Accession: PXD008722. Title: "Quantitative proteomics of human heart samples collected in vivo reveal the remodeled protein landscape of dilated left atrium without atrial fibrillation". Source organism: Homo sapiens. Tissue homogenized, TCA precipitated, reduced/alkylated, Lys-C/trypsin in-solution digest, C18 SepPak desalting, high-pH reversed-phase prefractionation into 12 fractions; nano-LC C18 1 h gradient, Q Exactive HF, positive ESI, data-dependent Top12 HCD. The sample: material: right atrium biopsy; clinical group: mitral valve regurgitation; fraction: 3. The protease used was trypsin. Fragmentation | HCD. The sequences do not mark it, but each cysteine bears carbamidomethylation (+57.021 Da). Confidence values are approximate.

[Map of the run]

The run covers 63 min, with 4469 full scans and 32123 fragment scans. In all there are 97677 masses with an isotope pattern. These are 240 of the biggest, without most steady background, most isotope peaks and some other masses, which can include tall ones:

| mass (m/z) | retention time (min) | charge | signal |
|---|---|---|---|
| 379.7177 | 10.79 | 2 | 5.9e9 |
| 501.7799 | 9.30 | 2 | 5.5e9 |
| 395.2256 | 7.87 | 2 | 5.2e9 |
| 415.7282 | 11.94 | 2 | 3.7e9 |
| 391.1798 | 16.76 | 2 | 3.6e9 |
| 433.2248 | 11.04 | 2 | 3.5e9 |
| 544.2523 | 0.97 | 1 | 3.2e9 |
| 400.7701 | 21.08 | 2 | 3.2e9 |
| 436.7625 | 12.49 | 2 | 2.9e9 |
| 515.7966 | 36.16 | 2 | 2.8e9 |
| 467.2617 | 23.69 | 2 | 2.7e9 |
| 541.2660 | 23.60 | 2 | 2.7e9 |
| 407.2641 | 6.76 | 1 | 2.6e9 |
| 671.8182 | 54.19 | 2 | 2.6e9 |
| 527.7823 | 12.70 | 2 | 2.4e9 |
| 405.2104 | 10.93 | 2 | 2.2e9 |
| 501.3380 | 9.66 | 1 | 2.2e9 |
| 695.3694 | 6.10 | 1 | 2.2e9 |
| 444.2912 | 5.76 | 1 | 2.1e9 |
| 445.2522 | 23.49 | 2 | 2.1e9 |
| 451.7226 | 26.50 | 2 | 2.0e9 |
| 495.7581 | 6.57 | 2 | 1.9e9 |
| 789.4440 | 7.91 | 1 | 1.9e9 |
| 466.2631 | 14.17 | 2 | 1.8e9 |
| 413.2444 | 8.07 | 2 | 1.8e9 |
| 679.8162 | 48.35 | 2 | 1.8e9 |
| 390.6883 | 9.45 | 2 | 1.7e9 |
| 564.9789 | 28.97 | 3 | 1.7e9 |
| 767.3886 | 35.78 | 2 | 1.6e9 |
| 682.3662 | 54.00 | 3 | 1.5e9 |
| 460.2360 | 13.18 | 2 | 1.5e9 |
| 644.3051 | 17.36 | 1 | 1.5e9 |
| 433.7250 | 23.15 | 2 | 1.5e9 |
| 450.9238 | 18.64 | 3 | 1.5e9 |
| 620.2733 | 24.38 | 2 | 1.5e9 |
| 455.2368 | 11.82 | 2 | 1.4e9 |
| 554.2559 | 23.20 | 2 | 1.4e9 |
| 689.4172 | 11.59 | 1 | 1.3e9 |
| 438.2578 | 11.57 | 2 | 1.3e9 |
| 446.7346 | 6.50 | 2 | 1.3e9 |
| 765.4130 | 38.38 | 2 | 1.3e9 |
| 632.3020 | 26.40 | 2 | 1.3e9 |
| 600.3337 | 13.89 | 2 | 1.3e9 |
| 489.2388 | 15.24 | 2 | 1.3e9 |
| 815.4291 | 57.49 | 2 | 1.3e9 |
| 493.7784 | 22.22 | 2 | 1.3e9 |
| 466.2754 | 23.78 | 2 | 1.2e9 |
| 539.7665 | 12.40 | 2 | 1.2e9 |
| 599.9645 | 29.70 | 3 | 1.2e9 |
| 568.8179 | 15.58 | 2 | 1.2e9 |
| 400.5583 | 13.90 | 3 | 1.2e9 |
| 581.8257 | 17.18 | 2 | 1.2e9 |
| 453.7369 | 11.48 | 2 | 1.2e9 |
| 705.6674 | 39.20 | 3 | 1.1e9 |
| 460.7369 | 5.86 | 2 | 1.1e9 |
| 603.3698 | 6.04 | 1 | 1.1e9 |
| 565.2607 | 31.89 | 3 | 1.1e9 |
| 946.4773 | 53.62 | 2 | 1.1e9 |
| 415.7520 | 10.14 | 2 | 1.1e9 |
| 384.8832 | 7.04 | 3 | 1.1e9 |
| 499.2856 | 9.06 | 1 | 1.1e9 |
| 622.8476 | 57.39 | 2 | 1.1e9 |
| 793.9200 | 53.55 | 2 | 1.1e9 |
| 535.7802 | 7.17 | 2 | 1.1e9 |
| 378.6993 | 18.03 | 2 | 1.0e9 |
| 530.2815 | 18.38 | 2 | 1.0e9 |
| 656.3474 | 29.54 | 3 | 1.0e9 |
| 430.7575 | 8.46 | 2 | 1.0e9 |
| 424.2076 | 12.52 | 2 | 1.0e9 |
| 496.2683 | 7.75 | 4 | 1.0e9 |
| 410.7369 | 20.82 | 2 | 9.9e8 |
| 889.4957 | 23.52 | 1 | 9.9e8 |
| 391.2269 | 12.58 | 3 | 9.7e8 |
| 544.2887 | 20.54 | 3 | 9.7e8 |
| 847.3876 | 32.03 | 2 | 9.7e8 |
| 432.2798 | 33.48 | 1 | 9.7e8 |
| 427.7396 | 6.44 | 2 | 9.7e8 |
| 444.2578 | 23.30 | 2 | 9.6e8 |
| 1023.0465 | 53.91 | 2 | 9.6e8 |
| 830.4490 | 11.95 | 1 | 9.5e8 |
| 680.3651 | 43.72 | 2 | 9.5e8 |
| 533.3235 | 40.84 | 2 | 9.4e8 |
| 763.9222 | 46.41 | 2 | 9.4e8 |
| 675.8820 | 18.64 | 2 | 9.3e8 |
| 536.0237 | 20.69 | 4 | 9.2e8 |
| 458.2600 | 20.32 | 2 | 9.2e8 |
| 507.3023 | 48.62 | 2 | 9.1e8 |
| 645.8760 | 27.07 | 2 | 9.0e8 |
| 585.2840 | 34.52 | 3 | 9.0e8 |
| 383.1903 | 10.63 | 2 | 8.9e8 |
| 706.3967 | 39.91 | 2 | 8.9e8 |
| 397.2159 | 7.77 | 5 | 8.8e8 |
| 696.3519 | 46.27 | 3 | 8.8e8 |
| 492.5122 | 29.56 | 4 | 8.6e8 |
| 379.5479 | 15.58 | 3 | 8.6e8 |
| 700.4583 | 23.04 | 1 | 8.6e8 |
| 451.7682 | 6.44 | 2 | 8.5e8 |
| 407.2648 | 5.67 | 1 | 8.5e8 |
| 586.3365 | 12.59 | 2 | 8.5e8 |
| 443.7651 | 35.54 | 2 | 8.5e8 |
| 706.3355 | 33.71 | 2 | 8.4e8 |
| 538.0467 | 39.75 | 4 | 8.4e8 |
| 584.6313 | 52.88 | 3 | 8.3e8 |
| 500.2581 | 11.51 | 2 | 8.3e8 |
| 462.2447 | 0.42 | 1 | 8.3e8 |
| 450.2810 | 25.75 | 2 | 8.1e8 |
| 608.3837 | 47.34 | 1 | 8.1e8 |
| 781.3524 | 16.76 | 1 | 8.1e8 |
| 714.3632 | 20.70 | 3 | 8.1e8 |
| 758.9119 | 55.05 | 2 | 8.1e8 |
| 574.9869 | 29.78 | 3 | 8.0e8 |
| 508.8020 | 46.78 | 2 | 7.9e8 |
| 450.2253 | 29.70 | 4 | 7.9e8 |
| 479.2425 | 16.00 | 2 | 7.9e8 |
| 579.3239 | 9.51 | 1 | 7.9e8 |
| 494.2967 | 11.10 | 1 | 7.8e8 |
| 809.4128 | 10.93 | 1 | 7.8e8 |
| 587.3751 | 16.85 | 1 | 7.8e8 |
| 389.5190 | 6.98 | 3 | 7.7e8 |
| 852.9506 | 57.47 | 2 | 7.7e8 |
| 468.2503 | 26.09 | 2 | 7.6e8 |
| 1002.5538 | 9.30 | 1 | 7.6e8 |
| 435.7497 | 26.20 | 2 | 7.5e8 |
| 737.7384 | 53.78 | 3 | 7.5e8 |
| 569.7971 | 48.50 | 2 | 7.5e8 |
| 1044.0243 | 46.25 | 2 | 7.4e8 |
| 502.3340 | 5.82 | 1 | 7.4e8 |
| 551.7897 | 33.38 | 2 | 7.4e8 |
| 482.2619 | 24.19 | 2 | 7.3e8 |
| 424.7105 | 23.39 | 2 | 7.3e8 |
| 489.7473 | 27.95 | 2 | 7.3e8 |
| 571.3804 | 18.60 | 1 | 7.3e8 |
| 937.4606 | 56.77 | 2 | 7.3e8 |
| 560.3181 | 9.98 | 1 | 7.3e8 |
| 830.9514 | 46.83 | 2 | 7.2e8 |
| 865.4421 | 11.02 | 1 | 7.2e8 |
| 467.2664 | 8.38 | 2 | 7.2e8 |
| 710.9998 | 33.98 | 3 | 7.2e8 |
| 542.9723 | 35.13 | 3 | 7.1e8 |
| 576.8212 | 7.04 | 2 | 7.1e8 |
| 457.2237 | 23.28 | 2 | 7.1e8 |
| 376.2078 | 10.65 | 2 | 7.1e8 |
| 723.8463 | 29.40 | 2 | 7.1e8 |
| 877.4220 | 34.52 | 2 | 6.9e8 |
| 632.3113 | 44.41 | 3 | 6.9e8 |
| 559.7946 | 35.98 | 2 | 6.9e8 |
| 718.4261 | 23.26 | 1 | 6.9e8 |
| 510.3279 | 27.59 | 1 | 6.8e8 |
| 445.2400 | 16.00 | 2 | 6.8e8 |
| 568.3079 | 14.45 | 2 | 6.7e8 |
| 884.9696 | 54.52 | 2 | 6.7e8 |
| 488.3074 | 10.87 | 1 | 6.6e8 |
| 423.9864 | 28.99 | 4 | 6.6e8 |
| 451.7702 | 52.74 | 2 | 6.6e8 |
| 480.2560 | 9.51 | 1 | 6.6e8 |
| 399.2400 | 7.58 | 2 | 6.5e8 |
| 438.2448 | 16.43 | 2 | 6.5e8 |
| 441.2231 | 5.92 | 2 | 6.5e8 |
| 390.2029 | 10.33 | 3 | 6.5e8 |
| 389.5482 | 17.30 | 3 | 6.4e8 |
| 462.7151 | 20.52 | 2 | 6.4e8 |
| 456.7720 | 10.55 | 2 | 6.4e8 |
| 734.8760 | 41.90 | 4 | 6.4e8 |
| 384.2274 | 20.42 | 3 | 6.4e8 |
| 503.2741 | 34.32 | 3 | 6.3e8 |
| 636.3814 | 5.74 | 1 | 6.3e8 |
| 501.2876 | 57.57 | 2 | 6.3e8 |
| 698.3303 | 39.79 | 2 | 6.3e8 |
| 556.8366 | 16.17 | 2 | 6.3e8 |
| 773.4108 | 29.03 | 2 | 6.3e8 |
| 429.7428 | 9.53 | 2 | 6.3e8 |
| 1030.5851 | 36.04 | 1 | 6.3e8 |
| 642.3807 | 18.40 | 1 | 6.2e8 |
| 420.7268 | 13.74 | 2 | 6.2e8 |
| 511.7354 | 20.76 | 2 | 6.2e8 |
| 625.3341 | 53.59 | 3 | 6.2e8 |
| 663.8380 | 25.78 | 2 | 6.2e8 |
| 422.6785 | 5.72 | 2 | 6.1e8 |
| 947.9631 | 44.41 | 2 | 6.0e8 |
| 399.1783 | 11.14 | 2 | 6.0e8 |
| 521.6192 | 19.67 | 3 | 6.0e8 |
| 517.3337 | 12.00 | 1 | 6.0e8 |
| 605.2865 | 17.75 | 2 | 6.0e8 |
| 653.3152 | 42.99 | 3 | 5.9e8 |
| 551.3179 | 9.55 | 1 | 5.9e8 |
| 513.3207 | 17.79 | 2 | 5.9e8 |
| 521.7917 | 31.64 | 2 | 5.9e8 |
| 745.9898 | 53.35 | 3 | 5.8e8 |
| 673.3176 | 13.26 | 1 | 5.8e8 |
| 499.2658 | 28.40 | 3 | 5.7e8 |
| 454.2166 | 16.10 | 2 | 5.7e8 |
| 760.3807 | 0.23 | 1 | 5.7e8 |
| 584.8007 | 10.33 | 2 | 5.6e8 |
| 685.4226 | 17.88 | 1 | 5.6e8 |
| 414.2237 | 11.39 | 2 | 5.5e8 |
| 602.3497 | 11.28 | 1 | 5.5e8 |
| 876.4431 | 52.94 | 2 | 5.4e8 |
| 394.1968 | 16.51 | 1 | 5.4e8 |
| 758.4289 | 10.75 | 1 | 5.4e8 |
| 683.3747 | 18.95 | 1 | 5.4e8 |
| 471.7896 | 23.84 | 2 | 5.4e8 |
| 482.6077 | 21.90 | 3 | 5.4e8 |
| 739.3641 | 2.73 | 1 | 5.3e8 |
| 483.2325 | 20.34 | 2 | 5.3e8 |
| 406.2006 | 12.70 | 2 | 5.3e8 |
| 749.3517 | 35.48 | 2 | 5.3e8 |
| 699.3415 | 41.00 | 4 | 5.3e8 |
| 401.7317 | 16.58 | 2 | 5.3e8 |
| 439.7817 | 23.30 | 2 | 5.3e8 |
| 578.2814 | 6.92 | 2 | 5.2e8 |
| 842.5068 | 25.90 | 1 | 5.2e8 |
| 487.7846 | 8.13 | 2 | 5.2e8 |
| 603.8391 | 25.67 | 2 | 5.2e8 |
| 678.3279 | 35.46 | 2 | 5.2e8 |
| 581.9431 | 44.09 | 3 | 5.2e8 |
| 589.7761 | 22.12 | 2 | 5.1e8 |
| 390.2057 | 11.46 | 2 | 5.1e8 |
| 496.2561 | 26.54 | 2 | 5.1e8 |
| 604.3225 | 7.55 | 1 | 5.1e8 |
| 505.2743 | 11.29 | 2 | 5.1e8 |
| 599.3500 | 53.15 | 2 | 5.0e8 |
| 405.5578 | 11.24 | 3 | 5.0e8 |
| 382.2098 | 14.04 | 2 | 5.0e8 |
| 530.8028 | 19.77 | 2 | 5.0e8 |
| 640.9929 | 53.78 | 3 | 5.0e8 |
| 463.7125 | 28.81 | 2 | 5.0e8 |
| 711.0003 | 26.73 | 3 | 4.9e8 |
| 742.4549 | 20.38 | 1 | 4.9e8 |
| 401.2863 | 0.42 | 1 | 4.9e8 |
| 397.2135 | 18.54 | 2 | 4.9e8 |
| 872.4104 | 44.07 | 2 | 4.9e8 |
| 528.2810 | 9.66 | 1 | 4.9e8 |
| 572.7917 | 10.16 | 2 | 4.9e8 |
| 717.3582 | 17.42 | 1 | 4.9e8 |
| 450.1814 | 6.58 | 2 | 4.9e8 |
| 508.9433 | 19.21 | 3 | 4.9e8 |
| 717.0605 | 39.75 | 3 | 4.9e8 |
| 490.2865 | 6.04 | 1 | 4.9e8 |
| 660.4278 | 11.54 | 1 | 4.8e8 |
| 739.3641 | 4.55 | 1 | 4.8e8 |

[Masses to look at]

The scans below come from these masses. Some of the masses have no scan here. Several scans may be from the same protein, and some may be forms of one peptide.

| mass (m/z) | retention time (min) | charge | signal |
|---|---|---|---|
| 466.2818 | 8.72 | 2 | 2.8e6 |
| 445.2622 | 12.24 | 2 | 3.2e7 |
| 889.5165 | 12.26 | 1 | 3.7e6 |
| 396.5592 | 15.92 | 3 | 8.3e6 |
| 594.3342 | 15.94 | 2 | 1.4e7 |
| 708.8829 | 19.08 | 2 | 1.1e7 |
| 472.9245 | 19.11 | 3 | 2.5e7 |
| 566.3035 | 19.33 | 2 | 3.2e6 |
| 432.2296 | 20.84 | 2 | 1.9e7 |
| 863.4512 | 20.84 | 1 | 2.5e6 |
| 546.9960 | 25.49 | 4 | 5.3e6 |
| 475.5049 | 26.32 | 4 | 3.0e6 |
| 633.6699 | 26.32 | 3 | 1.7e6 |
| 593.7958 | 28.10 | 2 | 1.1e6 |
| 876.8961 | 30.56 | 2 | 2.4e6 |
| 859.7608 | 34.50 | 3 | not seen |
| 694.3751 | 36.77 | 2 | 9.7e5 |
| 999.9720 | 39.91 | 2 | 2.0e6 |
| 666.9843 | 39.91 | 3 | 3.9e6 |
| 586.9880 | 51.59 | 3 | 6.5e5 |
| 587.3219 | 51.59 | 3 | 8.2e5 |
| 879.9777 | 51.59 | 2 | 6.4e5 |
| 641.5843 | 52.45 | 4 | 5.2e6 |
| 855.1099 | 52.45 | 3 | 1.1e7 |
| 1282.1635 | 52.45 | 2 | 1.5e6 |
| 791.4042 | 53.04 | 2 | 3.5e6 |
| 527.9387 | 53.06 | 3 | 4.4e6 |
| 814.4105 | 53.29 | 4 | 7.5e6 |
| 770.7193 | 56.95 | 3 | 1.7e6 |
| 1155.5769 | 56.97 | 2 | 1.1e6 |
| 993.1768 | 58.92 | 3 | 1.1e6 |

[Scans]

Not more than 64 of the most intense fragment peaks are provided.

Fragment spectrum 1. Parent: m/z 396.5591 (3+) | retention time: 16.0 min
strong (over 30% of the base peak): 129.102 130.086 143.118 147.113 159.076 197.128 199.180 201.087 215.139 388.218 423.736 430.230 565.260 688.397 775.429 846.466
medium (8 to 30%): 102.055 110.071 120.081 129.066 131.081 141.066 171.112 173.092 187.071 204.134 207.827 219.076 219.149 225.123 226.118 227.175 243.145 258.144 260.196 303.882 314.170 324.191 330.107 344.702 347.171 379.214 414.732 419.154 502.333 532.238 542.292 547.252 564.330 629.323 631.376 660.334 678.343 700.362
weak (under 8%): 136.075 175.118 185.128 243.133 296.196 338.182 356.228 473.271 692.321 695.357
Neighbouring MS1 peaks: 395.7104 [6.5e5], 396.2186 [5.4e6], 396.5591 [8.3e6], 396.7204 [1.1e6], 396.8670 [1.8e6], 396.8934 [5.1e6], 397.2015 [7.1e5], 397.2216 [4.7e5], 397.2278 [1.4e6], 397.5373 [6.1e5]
Fragment matches: {"y1": 147.113, "y2": 260.196, "y4": 502.333, "y5": 631.376, "y6": 688.397, "y6^2": 344.702, "y7": 775.429, "y7^2": 388.218, "y8": 846.466, "y8^2": 423.736, "y9^2": 473.271, "b2": 243.133, "y1-H2O": 129.102, "y1-NH3": 130.086, "y7-H2O^2": 379.214, "y8-H2O^2": 414.732, "b2-H2O": 225.123, "b3-H2O": 324.191, "a1": 102.055, "a2": 215.139, "int AS-CO": 131.081, "int AS-H2O": 141.066, "int VA-CO": 143.118, "int AS": 159.076, "int VA": 171.112, "int GE": 187.071, "int NK": 243.145, "int VAS": 258.144, "int NKI": 356.228}
Assignment: ELVASGENKIK
Certainty: confident
From: Glutaminase kidney isoform, mitochondrial (GLS, O94925)

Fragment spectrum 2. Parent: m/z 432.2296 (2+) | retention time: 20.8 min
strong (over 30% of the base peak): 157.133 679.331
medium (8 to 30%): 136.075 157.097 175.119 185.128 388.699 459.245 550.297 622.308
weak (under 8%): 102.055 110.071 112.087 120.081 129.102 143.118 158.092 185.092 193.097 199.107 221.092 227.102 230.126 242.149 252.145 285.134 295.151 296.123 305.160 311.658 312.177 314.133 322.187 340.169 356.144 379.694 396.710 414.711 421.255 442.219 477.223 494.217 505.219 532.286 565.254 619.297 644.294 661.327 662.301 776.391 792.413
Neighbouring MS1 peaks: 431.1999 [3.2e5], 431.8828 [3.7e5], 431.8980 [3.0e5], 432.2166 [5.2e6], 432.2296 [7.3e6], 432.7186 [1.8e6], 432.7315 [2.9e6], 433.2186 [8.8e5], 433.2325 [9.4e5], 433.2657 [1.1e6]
Fragment matches: {"y1": 175.119, "y2": 312.177, "y3": 459.245, "y4": 622.308, "y4^2": 311.658, "y5": 679.331, "y5^2": 340.169, "y6": 792.413, "y6^2": 396.710, "b2": 185.128, "b3": 242.149, "y1-NH3": 158.092, "y2-NH3": 295.151, "y3-NH3": 442.219, "y5-NH3": 662.301, "a2": 157.133, "int GY-CO": 193.097, "int GY": 221.092, "int FH": 285.134, "int GYFH": 505.219, "immonium H": 110.071, "immonium R-NH3": 112.087, "immonium F": 120.081, "immonium Y": 136.075}
Assignment: ALGYFHR
Certainty: confident
From: Regulator of microtubule dynamics protein 1 (RMDN1, Q96DB5)

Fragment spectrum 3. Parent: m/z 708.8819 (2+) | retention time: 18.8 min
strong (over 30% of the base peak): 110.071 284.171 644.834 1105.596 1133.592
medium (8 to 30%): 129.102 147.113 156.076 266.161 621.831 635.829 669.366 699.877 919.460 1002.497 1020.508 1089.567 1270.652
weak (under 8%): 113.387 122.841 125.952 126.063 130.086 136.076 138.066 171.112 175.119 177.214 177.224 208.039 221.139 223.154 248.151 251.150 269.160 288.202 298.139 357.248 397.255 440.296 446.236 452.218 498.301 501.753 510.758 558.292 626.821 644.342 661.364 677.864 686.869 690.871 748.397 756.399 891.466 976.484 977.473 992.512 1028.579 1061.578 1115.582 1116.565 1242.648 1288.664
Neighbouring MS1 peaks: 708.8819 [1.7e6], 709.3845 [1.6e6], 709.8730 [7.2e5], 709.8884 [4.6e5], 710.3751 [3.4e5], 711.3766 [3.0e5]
Fragment matches: {"y1": 147.113, "y2": 284.171, "y3": 397.255, "y4": 498.301, "y5": 661.364, "y6": 748.397, "y8": 977.473, "b2": 171.112, "b4": 440.296, "b6": 669.366, "b7": 756.399, "b8": 919.460, "b9": 1020.508, "b9^2": 510.758, "b10": 1133.592, "b11": 1270.652, "b11^2": 635.829, "y1-H2O": 129.102, "y1-NH3": 130.086, "y2-H2O": 266.161, "y5-NH3": 644.342, "b9-H2O": 1002.497, "b9-H2O^2": 501.753, "b10-H2O": 1115.582, "b10-NH3": 1116.565, "b10-H2O^2": 558.292, "b11-H2O^2": 626.821, "a8": 891.466, "a9": 992.512, "a10": 1105.596, "a11": 1242.648, "prec-H2O^2": 699.877, "int LH-CO": 223.154, "int LH": 251.150, "immonium H": 110.071, "immonium Y": 136.076}
Assignment: VALRNDSYTLHK
Certainty: confident
From: 26S proteasome regulatory subunit 8 (PSMC5, P62195)

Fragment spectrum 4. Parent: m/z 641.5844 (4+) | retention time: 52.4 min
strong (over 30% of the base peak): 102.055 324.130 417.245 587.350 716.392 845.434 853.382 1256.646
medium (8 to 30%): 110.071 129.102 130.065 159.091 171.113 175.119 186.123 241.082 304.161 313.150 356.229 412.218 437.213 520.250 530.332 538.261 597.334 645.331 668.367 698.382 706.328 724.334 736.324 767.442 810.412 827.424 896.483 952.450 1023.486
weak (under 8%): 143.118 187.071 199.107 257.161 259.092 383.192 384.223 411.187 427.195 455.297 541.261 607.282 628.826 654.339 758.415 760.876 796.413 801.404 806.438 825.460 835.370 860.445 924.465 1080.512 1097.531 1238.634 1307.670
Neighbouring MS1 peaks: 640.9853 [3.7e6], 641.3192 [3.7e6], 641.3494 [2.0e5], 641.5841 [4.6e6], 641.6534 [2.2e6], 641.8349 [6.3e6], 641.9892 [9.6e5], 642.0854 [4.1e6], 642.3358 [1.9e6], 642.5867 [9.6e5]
Fragment matches: {"y1": 175.119, "y2": 304.161, "y3": 417.245, "y4": 530.332, "y5": 587.350, "y6": 716.392, "y7": 845.434, "y12": 1256.646, "y12^2": 628.826, "y16^2": 806.438, "b2": 187.071, "b3": 324.130, "b4": 437.213, "b5": 538.261, "b6": 724.334, "b7": 853.382, "b7^2": 427.195, "b8": 952.450, "b9": 1023.486, "b10": 1080.512, "b12": 1307.670, "b12^2": 654.339, "b16^2": 810.412, "b18^2": 924.465, "y6-H2O": 698.382, "y7-H2O": 827.424, "y12-H2O": 1238.634, "b5-H2O": 520.250, "b6-H2O": 706.328, "b7-H2O": 835.370, "b12-H2O^2": 645.331, "b16-H2O^2": 801.404, "int VA-CO": 143.118, "int VA": 171.113, "int GK": 186.123, "int PT": 199.107, "int EE-H2O": 241.082, "int AGK": 257.161, "int EE": 259.092, "int PTGG": 313.150, "int VAGK": 356.229, "int PTGGV": 412.218, "int PTGGVE": 541.261, "immonium E": 102.055, "immonium H": 110.071, "immonium W": 159.091}
Assignment: DAHLTWEVAGKVPTGGVEEGLLER
Certainty: confident
From: Immunoglobulin delta heavy chain (P0DOX3) (or a close relative)

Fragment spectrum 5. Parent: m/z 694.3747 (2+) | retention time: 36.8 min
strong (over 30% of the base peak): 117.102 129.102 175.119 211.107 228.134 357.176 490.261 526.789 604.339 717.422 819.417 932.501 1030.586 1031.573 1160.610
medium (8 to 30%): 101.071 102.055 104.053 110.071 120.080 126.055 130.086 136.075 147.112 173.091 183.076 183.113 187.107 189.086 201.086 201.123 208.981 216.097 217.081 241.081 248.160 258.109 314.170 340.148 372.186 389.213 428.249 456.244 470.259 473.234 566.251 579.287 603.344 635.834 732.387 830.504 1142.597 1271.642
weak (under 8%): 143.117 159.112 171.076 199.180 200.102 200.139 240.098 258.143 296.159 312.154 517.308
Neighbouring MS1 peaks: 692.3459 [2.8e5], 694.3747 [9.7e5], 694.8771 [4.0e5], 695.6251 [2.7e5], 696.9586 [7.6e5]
Fragment matches: {"y1": 147.112, "y3": 389.213, "y4": 490.261, "y5": 603.344, "y6": 732.387, "y7": 819.417, "y8": 932.501, "y9": 1031.573, "y10": 1160.610, "b2": 228.134, "b3": 357.176, "b4": 456.244, "y1-H2O": 129.102, "y1-NH3": 130.086, "y2-NH3": 258.143, "y3-NH3": 372.186, "y4-NH3": 473.234, "y10-H2O": 1142.597, "y11-NH3": 1271.642, "y11-H2O^2": 635.834, "b2-NH3": 211.107, "b3-NH3": 340.148, "a2": 200.139, "a4": 428.249, "int LS-H2O": 183.113, "int SE-CO": 189.086, "int LS": 201.123, "int TN": 216.097, "int SE": 217.081, "int QE-H2O": 240.098, "int QE": 258.109, "int QEVL": 470.259, "immonium Q": 101.071, "immonium E": 102.055}
Assignment: VQEVLSEITNQK
Certainty: confident
From: Thioredoxin reductase 3 (TXNRD3, Q86VQ6)

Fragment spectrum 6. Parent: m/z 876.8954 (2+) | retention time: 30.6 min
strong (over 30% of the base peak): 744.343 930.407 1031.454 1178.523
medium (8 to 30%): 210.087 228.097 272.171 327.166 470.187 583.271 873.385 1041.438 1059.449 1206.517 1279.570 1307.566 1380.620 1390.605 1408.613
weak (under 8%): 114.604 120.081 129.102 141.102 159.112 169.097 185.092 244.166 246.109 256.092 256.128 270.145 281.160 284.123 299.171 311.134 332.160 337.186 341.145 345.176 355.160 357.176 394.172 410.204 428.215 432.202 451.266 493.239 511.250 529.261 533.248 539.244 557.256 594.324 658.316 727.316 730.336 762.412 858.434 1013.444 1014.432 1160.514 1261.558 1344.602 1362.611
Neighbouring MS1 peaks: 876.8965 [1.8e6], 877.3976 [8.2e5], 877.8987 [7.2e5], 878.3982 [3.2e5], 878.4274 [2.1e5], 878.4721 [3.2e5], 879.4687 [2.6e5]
Fragment matches: {"y2": 272.171, "y3": 432.202, "y4": 533.248, "y6": 744.343, "y7": 873.385, "y8": 930.407, "y9": 1031.454, "y10": 1178.523, "y11": 1307.566, "y12": 1408.613, "b3": 246.109, "b4": 345.176, "y6-NH3": 727.316, "y9-H2O": 1013.444, "y9-NH3": 1014.432, "y10-H2O": 1160.514, "y12-H2O": 1390.605, "b3-H2O": 228.097, "b4-H2O": 327.166, "b5-H2O": 428.215, "b6-H2O": 557.256, "int GEP": 284.123, "int EPN": 341.145, "immonium F": 120.081}
Assignment: ASSVTT(+27.99)FTGEPNTCPR
Certainty: possible
Not ruled out: ASSVT(+27.99)TFTGEPNTCPR - unlikely
Too few site-determining ions to place the modification firmly.
From: Cysteine-rich protein 2 (CRIP2, P52943)

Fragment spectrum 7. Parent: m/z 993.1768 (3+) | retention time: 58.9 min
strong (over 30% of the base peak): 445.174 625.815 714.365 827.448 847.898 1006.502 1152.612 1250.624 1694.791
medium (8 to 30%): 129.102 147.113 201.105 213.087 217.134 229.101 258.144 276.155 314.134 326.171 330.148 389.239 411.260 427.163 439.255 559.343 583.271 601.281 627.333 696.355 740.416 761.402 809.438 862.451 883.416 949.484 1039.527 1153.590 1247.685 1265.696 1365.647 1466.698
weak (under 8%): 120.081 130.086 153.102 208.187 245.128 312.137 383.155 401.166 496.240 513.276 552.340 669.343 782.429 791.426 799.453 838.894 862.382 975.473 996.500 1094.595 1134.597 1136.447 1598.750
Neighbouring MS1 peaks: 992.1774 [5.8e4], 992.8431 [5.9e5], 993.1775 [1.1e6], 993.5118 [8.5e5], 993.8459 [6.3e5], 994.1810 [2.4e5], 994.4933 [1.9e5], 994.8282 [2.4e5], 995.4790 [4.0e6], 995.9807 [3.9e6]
Fragment matches: none
Assignment: not identified

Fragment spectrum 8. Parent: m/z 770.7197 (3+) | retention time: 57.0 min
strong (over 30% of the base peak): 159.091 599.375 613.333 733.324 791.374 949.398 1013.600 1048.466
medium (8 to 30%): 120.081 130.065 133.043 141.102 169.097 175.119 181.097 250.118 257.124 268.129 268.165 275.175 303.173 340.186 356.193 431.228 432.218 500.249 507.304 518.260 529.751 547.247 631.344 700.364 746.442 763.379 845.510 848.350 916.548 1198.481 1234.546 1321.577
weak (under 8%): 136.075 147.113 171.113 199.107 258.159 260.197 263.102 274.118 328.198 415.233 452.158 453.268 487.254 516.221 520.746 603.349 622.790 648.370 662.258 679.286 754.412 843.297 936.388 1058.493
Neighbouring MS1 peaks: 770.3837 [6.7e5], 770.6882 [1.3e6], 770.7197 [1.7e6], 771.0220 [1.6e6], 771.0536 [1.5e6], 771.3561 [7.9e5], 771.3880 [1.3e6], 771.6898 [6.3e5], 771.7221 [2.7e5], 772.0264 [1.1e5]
Fragment matches: {"y1": 147.113, "y2": 260.197, "y5": 599.375, "y6": 746.442, "y7": 845.510, "y8": 916.548, "y9": 1013.600, "y9^2": 507.304, "b3": 257.124, "b4": 356.193, "b5": 516.221, "b6": 679.286, "b8": 936.388, "b10": 1198.481, "b6-NH3": 662.258, "a4": 328.198, "int VPA": 268.165, "int PIE": 340.186, "int PAVF": 415.233, "int CYQ": 452.158, "int PIEL": 453.268, "int FPIE": 487.254, "immonium F": 120.081, "immonium C(cam)": 133.043, "immonium Y": 136.075}
Assignment: AANVCYQEFDVPAVFPIELK
Certainty: confident
From: SET domain-containing protein 9 (SETD9, Q8NE22)

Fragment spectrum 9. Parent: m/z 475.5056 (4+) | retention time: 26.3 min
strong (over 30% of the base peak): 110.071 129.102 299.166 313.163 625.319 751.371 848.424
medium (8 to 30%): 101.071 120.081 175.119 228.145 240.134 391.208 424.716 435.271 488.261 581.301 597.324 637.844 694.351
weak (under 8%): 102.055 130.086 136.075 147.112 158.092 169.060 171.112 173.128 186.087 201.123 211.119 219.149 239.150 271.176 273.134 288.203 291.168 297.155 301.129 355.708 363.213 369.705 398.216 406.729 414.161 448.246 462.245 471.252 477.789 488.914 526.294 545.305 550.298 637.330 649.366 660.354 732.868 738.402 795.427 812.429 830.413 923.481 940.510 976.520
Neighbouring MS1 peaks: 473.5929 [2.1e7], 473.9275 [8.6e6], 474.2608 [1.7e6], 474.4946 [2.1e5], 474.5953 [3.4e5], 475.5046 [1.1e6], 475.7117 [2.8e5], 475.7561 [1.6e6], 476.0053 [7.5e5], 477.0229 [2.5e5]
Fragment matches: {"y1": 175.119, "y2": 288.203, "y3": 435.271, "y4": 550.298, "y5": 637.330, "y6": 694.351, "y7": 751.371, "y8": 848.424, "y8^2": 424.716, "y9": 976.520, "y11^2": 581.301, "y12^2": 637.844, "y13^3": 471.252, "b2": 228.145, "b3": 391.208, "b4": 488.261, "b5": 625.319, "b5^2": 313.163, "b6": 738.402, "b6^2": 369.705, "b7": 795.427, "b7^2": 398.216, "b8": 923.481, "b8^2": 462.245, "b9^2": 526.294, "b14^2": 732.868, "b14^3": 488.914, "y1-NH3": 158.092, "y2-NH3": 271.176, "y8-H2O": 830.413, "b2-NH3": 211.119, "a3": 363.213, "a5": 597.324, "int LG": 171.112, "int GQ": 186.087, "int PGGSD": 414.161, "immonium Q": 101.071, "immonium H": 110.071, "immonium F": 120.081, "immonium Y": 136.075}
Assignment: ARYPHLGQKPGGSDFLR
Certainty: confident
From: cAMP-regulated phosphoprotein 19 (ARPP19, P56211)

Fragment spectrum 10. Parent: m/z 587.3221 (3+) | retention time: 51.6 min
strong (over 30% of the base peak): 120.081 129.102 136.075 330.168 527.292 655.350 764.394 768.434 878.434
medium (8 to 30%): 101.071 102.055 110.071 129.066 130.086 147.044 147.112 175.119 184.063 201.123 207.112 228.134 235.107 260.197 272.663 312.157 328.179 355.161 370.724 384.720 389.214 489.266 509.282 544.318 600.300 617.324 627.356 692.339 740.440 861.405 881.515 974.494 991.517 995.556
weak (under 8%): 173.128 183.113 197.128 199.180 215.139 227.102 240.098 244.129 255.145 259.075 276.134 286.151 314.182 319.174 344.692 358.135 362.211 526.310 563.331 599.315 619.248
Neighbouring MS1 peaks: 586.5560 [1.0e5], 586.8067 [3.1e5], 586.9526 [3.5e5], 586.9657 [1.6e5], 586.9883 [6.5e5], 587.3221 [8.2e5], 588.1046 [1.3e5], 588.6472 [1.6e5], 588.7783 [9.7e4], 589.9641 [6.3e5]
Fragment matches: {"y1": 147.112, "y2": 260.197, "y4": 489.266, "y5": 617.324, "y6": 764.394, "y7": 878.434, "y8": 991.517, "b2": 286.151, "b4": 527.292, "b5": 655.350, "b5^2": 328.179, "b6": 768.434, "b6^2": 384.720, "b7": 881.515, "b8": 995.556, "y1-H2O": 129.102, "y1-NH3": 130.086, "y5-H2O": 599.315, "y5-NH3": 600.300, "y7-NH3": 861.405, "y8-NH3": 974.494, "b4-H2O": 509.282, "b4-H2O^2": 255.145, "b5-H2O^2": 319.174, "a1": 102.055, "a5": 627.356, "a6": 740.440, "int LN": 228.134, "int FQ": 276.134, "int QND": 358.135, "int RLQQ": 526.310, "immonium Q": 101.071, "immonium F": 120.081}
Assignment: ERLQQILNFQNDLK via the M+1 peak
Certainty: confident
From: Nesprin-1 (SYNE1, Q8NF91)

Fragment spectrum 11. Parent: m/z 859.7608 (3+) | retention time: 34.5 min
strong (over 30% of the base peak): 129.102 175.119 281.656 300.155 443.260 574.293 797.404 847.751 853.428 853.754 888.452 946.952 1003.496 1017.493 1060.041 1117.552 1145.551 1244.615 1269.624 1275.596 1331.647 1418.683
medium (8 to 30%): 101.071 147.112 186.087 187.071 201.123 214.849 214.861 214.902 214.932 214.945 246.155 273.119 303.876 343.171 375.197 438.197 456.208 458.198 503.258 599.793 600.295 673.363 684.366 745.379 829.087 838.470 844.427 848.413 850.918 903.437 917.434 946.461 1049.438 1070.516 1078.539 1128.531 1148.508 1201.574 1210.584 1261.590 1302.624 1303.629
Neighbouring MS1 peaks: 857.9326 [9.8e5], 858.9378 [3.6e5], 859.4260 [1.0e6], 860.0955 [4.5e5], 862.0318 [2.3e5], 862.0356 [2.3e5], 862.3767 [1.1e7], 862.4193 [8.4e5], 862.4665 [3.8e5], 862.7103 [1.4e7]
Fragment matches: {"y1": 175.119, "y5^2": 281.656, "y17^2": 946.461, "b2": 187.071, "b3": 343.171, "b4": 458.198, "b6": 684.366, "b10": 1070.516, "b11^2": 599.793, "y9-NH3": 1049.438, "y10-NH3": 1148.508, "y11-NH3": 1261.590, "immonium Q": 101.071, "b11^2 13C": 600.295}
Assignment: GERDILSNGQQVLVCSQEGSSRR via the M+2 peak
Certainty: likely
Not ruled out: GERDILSNGQQ(+0.98)VLVCSQEGSSRR via the M+1 peak - unlikely
Deamidation and a 13C precursor both add about 1 Da.
From: ATP-dependent (S)-NAD(P)H-hydrate dehydratase (NAXD, Q8IW45)

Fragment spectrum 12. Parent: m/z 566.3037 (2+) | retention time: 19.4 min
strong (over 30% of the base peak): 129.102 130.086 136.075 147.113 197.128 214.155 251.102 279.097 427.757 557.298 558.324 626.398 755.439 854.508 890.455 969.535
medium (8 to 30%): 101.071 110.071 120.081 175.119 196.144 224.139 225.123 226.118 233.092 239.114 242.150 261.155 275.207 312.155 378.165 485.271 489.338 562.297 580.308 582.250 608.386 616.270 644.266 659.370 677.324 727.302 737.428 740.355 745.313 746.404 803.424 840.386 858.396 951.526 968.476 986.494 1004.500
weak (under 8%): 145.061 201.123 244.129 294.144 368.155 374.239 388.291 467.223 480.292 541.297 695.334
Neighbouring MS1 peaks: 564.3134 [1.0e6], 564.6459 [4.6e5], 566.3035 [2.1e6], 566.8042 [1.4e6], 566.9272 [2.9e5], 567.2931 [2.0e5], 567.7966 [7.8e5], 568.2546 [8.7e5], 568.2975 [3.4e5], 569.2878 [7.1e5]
Fragment matches: {"y1": 147.113, "y2": 261.155, "y3": 374.239, "y5": 558.324, "y6": 659.370, "y7": 746.404, "y8": 803.424, "y9": 890.455, "b2": 242.150, "y1-H2O": 129.102, "y1-NH3": 130.086, "y2-NH3": 244.129, "y5-NH3": 541.297, "b2-H2O": 224.139, "b2-NH3": 225.123, "b3-NH3": 312.155, "b8-H2O": 740.355, "a1": 101.071, "a2": 214.155, "prec-H2O^2": 557.298}
Assignment: QLSGSTPSLNK
Certainty: confident
From: Protein furry homolog (FRY, Q5TBA9)

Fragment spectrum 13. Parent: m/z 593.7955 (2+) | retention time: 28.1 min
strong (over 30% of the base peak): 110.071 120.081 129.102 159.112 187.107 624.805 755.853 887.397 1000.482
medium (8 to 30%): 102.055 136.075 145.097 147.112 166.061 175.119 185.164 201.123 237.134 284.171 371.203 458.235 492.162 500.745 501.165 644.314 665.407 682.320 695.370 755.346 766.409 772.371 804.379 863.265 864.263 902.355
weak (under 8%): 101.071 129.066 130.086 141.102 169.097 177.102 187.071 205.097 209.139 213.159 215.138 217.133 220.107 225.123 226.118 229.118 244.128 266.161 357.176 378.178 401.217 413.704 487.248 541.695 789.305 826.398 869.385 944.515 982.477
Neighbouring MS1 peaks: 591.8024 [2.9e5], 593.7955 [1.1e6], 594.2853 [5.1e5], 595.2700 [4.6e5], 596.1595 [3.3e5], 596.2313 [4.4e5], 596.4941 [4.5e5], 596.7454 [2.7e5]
Fragment matches: {"y1": 147.112, "y2": 284.171, "y3": 371.203, "y4": 458.235, "y5": 644.314, "y6": 772.371, "y7": 887.397, "y8": 1000.482, "y8^2": 500.745, "b2": 187.107, "y1-H2O": 129.102, "y1-NH3": 130.086, "y2-H2O": 266.161, "y6-NH3": 755.346, "y6-NH3^2": 378.178, "y7-H2O": 869.385, "y8-H2O": 982.477, "b2-H2O": 169.097, "a2": 159.112, "int VL-CO": 185.164, "int LD-CO": 201.123, "int VL": 213.159, "int LD": 229.118, "int LDQ": 357.176, "immonium Q": 101.071, "immonium H": 110.071}
Assignment: SVLDQWSSHK
Certainty: confident
From: Nesprin-1 (SYNE1, Q8NF91)

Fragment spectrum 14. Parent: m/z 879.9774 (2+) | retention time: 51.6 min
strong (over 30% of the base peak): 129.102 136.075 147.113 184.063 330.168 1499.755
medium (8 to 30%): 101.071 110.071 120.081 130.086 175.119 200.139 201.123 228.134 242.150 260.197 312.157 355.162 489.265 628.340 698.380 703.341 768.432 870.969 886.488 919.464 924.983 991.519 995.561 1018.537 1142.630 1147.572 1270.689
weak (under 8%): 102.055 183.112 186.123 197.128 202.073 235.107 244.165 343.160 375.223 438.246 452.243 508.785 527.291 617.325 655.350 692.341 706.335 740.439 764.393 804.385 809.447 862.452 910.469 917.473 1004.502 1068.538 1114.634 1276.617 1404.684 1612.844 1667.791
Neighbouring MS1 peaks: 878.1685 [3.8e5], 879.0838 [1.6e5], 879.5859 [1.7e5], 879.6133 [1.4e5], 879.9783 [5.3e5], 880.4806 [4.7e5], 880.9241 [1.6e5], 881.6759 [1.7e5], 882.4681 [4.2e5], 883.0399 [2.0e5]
Fragment matches: {"y1": 147.113, "y2": 260.197, "y3": 375.223, "y4": 489.265, "y5": 617.325, "y6": 764.393, "y8": 991.519, "b4": 527.291, "b5": 655.350, "b6": 768.432, "b8": 995.561, "b9": 1142.630, "b10": 1270.689, "b12": 1499.755, "b13": 1612.844, "y1-H2O": 129.102, "y1-NH3": 130.086, "a1": 102.055, "a6": 740.439, "a9": 1114.634, "prec-H2O^2": 870.969, "int NDL": 343.160, "immonium Q": 101.071, "immonium F": 120.081}
Assignment: ERLQQILNFQNDLK
Certainty: confident
From: Nesprin-1 (SYNE1, Q8NF91)

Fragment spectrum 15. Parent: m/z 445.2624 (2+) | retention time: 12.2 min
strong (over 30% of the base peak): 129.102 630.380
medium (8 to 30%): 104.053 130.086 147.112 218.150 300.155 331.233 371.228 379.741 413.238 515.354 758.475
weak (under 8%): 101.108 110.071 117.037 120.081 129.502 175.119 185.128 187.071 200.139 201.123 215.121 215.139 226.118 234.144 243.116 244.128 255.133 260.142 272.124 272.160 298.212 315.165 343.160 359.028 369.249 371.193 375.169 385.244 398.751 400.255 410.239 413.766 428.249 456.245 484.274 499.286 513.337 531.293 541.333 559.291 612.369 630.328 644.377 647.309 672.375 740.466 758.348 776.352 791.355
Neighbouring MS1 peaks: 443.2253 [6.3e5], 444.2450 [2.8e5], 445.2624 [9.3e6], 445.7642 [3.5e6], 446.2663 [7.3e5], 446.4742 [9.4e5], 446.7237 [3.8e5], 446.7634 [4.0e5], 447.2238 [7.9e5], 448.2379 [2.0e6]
Fragment matches: {"y1": 147.112, "y2": 218.150, "y3": 331.233, "y5": 515.354, "y6": 630.380, "y7": 758.475, "y7^2": 379.741, "b2": 260.142, "b3": 375.169, "b5": 559.291, "b6": 672.375, "y1-H2O": 129.102, "y1-NH3": 130.086, "y2-H2O": 200.139, "y2-NH3": 201.123, "y6-H2O": 612.369, "y7-H2O": 740.466, "y7-NH3^2": 371.228, "b2-NH3": 243.116, "a5": 531.293, "a6": 644.377, "int AI": 185.128, "int DA": 187.071, "int KD": 244.128, "int AII": 298.212, "int DAI": 300.155, "int KDA": 315.165, "int AIIA": 369.249, "int DAII": 413.238, "int KDAI": 428.249, "immonium K": 101.108, "immonium M": 104.053}
Assignment: MKDAIIAK
Certainty: probable
Not ruled out: KDMLAALK - unlikely
More than one peptide fits the precursor and some of the fragments.
From: Programmed cell death 6-interacting protein (PDCD6IP, Q8WUM4)

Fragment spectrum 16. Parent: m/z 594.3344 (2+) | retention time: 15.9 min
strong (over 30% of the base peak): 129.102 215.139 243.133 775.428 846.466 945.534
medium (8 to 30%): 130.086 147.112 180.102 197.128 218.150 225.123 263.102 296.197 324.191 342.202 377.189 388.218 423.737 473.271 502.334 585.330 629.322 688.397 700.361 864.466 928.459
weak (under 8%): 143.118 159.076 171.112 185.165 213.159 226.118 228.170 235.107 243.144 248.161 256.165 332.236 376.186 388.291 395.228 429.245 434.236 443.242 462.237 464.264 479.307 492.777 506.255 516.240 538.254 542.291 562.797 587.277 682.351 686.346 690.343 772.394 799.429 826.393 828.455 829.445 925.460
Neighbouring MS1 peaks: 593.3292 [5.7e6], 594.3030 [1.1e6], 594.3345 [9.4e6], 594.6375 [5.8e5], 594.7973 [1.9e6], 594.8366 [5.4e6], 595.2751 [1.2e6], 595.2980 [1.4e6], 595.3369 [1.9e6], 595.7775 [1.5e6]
The same neutral mass as scan 1, at another charge and at about the same time. Shared peaks include that scan's y1, y4, y6, y7, y7^2, y8, y8^2 and y9^2.
Fragment matches: {"y1": 147.112, "y3": 388.291, "y4": 502.334, "y6": 688.397, "y7": 775.428, "y7^2": 388.218, "y8": 846.466, "y8^2": 423.737, "y9": 945.534, "y9^2": 473.271, "b2": 243.133, "b3": 342.202, "y1-H2O": 129.102, "y1-NH3": 130.086, "y8-H2O": 828.455, "y8-NH3": 829.445, "y9-H2O^2": 464.264, "b2-H2O": 225.123, "b3-H2O": 324.191, "b4-H2O": 395.228, "a2": 215.139, "prec-H2O^2": 585.330, "int VA-CO": 143.118, "int AS": 159.076, "int VA": 171.112, "int LV-CO": 185.165, "int LV": 213.159, "int NK": 243.144}
Assignment: ELVASGENKIK
Certainty: confident
From: Glutaminase kidney isoform, mitochondrial (GLS, O94925)

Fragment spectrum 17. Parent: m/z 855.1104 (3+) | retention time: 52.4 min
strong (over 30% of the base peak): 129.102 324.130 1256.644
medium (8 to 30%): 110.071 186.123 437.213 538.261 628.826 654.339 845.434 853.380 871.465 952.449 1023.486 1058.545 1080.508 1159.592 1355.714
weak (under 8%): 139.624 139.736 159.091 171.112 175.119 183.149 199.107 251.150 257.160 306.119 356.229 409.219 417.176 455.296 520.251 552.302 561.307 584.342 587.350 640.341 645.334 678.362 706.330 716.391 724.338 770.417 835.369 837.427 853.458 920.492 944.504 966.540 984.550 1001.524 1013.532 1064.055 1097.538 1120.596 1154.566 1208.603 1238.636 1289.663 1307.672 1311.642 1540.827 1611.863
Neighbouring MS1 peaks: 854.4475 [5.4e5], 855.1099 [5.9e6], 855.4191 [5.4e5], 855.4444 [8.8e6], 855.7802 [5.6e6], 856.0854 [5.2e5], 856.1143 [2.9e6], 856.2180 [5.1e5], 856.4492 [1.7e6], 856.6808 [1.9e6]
The same neutral mass as scan 4, at another charge and at about the same time. Shared peaks include scan 4's b12, b12^2, y1, y5, y6, y7, y12 and y12^2.
Fragment matches: {"y1": 175.119, "y5": 587.350, "y6": 716.391, "y7": 845.434, "y8": 944.504, "y9": 1001.524, "y10": 1058.545, "y11": 1159.592, "y12": 1256.644, "y12^2": 628.826, "y13": 1355.714, "y13^2": 678.362, "y15": 1540.827, "y16": 1611.863, "y18^2": 920.492, "y19^2": 1013.532, "y20^2": 1064.055, "y21^2": 1120.596, "b3": 324.130, "b4": 437.213, "b5": 538.261, "b6": 724.338, "b7": 853.380, "b8": 952.449, "b9": 1023.486, "b10": 1080.508, "b11": 1208.603, "b12": 1307.672, "b12^2": 654.339, "y12-H2O": 1238.636, "b3-H2O": 306.119, "b5-H2O": 520.251, "b6-H2O": 706.330, "b7-H2O": 835.369, "b12-H2O": 1289.663, "b12-H2O^2": 645.334, "a4": 409.219, "int VA": 171.112, "int GK": 186.123, "int PT": 199.107, "int HL": 251.150, "int AGK": 257.160, "int VAGK": 356.229, "int TWE": 417.176, "immonium H": 110.071, "immonium W": 159.091}
Assignment: DAHLTWEVAGKVPTGGVEEGLLER
Certainty: confident
From: Immunoglobulin delta heavy chain (P0DOX3) (or a close relative)

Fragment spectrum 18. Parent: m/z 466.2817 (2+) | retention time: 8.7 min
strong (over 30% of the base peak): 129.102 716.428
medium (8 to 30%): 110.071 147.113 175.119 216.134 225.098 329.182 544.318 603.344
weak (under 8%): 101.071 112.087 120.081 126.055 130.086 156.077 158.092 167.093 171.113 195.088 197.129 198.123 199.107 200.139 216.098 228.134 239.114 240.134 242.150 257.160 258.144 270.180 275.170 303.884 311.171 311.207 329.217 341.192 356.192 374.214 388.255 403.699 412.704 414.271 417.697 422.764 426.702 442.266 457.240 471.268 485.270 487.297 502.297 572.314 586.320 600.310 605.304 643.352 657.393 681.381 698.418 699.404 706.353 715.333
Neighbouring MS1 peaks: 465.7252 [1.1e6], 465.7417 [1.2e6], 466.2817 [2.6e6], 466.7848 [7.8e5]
Fragment matches: {"y1": 147.113, "y2": 275.170, "y3": 388.255, "y4": 502.297, "y5": 603.344, "y6": 716.428, "y7^2": 422.764, "b2": 216.134, "b3": 329.217, "b6": 657.393, "y1-H2O": 129.102, "y1-NH3": 130.086, "y2-H2O": 257.160, "y2-NH3": 258.144, "y4-NH3": 485.270, "y5-NH3": 586.320, "y6-H2O": 698.418, "y6-NH3": 699.404, "b2-H2O": 198.123, "b2-NH3": 199.107, "b3-H2O": 311.207, "int NL-CO": 200.139, "int TN": 216.098, "int NL": 228.134, "int LQ": 242.150, "int LTN-H2O": 311.171, "int LTN": 329.182, "int NLQ": 356.192, "int LTNL": 442.266, "int TNLQ": 457.240, "immonium Q": 101.071}
Assignment: SKLTNLQK
Certainty: confident
From: E3 ubiquitin-protein ligase MYCBP2 (MYCBP2, O75592)

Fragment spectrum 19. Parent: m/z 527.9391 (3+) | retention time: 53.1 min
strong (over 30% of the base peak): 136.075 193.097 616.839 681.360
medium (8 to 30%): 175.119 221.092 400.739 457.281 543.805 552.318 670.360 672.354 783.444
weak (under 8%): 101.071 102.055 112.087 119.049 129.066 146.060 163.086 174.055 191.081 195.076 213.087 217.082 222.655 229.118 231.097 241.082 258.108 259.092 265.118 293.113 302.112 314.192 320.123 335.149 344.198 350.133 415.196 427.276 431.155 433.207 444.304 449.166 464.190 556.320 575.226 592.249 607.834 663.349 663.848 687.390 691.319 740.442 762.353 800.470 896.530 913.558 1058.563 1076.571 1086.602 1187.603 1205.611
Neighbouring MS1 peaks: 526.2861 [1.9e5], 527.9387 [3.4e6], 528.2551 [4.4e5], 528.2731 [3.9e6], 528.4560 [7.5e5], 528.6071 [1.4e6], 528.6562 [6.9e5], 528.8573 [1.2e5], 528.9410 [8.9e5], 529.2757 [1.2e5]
Fragment matches: {"y1": 175.119, "y3": 444.304, "y3^2": 222.655, "y5": 687.390, "y5^2": 344.198, "y6": 800.470, "y6^2": 400.739, "y7": 913.558, "y7^2": 457.281, "y8^2": 552.318, "y9^2": 616.839, "y10^2": 681.360, "b2": 221.092, "b3": 350.133, "y2-NH3": 314.192, "y3-NH3": 427.276, "y4-NH3": 556.320, "y5-NH3": 670.360, "y6-NH3": 783.444, "y7-NH3": 896.530, "y8-NH3": 1086.602, "y8-NH3^2": 543.805, "y9-H2O^2": 607.834, "y10-H2O^2": 672.354, "a2": 193.097, "int EE-CO": 231.097, "int EE-H2O": 241.082, "int EE": 259.092, "int YE-CO": 265.118, "int YE": 293.113, "int EW(+3.99)-H2O": 302.112, "int EW(+3.99)": 320.123, "int EW(+3.99)L-H2O": 415.196, "int EEW(+3.99)-H2O": 431.155, "int EW(+3.99)L": 433.207, "int EEW(+3.99)": 449.166, "immonium E": 102.055, "immonium R-NH3": 112.087, "immonium Y": 136.075}
Assignment: GYEEW(+3.99)LLNEIRR
Certainty: probable
From: Alpha-actinin-2 (ACTN2, P35609) (or a close relative)

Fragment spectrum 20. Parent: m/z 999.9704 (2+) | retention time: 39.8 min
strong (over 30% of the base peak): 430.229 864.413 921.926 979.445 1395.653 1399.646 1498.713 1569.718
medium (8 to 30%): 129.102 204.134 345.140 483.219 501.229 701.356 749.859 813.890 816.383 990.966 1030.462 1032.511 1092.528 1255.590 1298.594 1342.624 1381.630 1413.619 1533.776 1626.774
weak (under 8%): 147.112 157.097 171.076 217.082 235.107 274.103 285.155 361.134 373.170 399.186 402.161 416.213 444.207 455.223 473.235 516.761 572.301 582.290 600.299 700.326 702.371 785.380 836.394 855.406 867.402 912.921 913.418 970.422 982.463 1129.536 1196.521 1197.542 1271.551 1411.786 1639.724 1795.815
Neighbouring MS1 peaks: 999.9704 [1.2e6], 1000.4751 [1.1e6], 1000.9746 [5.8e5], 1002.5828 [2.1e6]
Fragment matches: {"y1": 147.112, "y2": 204.134, "y4": 430.229, "y6": 701.356, "y7": 816.383, "y8": 979.445, "y9": 1092.528, "y10": 1255.590, "y11": 1342.624, "y12": 1399.646, "y12^2": 700.326, "y13": 1498.713, "y13^2": 749.859, "y14^2": 785.380, "y15": 1626.774, "y15^2": 813.890, "y16^2": 864.413, "y17^2": 921.926, "b2": 157.097, "b4": 373.170, "b6": 501.229, "b7": 600.299, "b13": 1298.594, "b15": 1569.718, "b17": 1795.815, "y12-H2O": 1381.630, "y16-H2O^2": 855.406, "y17-H2O^2": 912.921, "y17-NH3^2": 913.418, "b6-H2O": 483.219, "b7-H2O": 582.290, "a2": 129.102, "a6": 473.235, "a7": 572.301, "prec-H2O^2": 990.966, "int N(+0.98)T": 217.082, "int N(+0.98)TG": 274.103, "int GAVG": 285.155, "int N(+0.98)TGA": 345.140}
Assignment: GVN(+0.98)TGAVGSYIYDRDPEGK
Certainty: confident
From: Cysteine-rich protein 2 (CRIP2, P52943)

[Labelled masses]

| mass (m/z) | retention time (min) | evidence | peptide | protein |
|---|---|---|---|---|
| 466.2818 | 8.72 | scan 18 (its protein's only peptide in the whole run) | SKLTNLQK | MYCBP2 (rests on one peptide) |
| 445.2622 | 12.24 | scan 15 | MKDAIIAK | PDCD6IP |
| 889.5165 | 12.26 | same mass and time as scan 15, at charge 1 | MKDAIIAK | PDCD6IP |
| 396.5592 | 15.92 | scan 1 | ELVASGENKIK | GLS |
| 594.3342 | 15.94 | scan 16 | ELVASGENKIK | GLS |
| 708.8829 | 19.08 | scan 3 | VALRNDSYTLHK | PSMC5 |
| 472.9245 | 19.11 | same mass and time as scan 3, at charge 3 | VALRNDSYTLHK | PSMC5 |
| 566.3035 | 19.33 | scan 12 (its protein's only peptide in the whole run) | QLSGSTPSLNK | FRY (rests on one peptide) |
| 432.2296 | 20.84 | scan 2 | ALGYFHR | RMDN1 |
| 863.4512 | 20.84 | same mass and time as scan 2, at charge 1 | ALGYFHR | RMDN1 |
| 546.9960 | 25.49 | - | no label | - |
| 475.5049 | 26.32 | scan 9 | ARYPHLGQKPGGSDFLR | ARPP19 |
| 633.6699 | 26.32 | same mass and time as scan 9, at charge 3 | ARYPHLGQKPGGSDFLR | ARPP19 |
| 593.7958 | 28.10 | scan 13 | SVLDQWSSHK | SYNE1 |
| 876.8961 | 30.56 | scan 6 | ASSVTT(+27.99)FTGEPNTCPR (site uncertain) | CRIP2 |
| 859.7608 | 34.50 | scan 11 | GERDILSNGQQVLVCSQEGSSRR via the M+2 peak (uncertain) | NAXD |
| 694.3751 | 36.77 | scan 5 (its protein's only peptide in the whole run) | VQEVLSEITNQK | TXNRD3 (rests on one peptide) |
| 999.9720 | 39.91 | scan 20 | GVN(+0.98)TGAVGSYIYDRDPEGK | CRIP2 |
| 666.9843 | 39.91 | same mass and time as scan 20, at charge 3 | GVN(+0.98)TGAVGSYIYDRDPEGK | CRIP2 |
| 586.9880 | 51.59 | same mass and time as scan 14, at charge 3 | ERLQQILNFQNDLK | SYNE1 |
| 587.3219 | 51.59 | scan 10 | ERLQQILNFQNDLK via the M+1 peak | SYNE1 |
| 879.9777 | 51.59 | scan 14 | ERLQQILNFQNDLK | SYNE1 |
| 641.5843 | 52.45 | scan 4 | DAHLTWEVAGKVPTGGVEEGLLER | Immunoglobulin delta heavy chain (P0DOX3) (or a close relative) |
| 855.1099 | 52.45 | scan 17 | DAHLTWEVAGKVPTGGVEEGLLER | Immunoglobulin delta heavy chain (P0DOX3) (or a close relative) |
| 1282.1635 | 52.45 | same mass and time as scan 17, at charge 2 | DAHLTWEVAGKVPTGGVEEGLLER | Immunoglobulin delta heavy chain (P0DOX3) (or a close relative) |
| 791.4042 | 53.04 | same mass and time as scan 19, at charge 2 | GYEEW(+3.99)LLNEIRR | ACTN2 (or a close relative) |
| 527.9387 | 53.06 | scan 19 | GYEEW(+3.99)LLNEIRR | ACTN2 (or a close relative) |
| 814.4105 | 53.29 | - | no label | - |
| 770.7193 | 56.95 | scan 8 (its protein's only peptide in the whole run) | AANVCYQEFDVPAVFPIELK | SETD9 (rests on one peptide) |
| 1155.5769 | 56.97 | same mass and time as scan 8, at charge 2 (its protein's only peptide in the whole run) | AANVCYQEFDVPAVFPIELK | SETD9 (rests on one peptide) |
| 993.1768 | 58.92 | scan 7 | no label | - |

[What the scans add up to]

- Scans 6 and 20: 2 peptides of Cysteine-rich protein 2 (CRIP2, P52943). These scans cover residues 113-128 and 187-205 of its 208 residues.
- Scans 10, 13 and 14: 2 peptides of Nesprin-1 (SYNE1, Q8NF91). These scans cover residues 6481-6494 and 7127-7136 of its 8797 residues.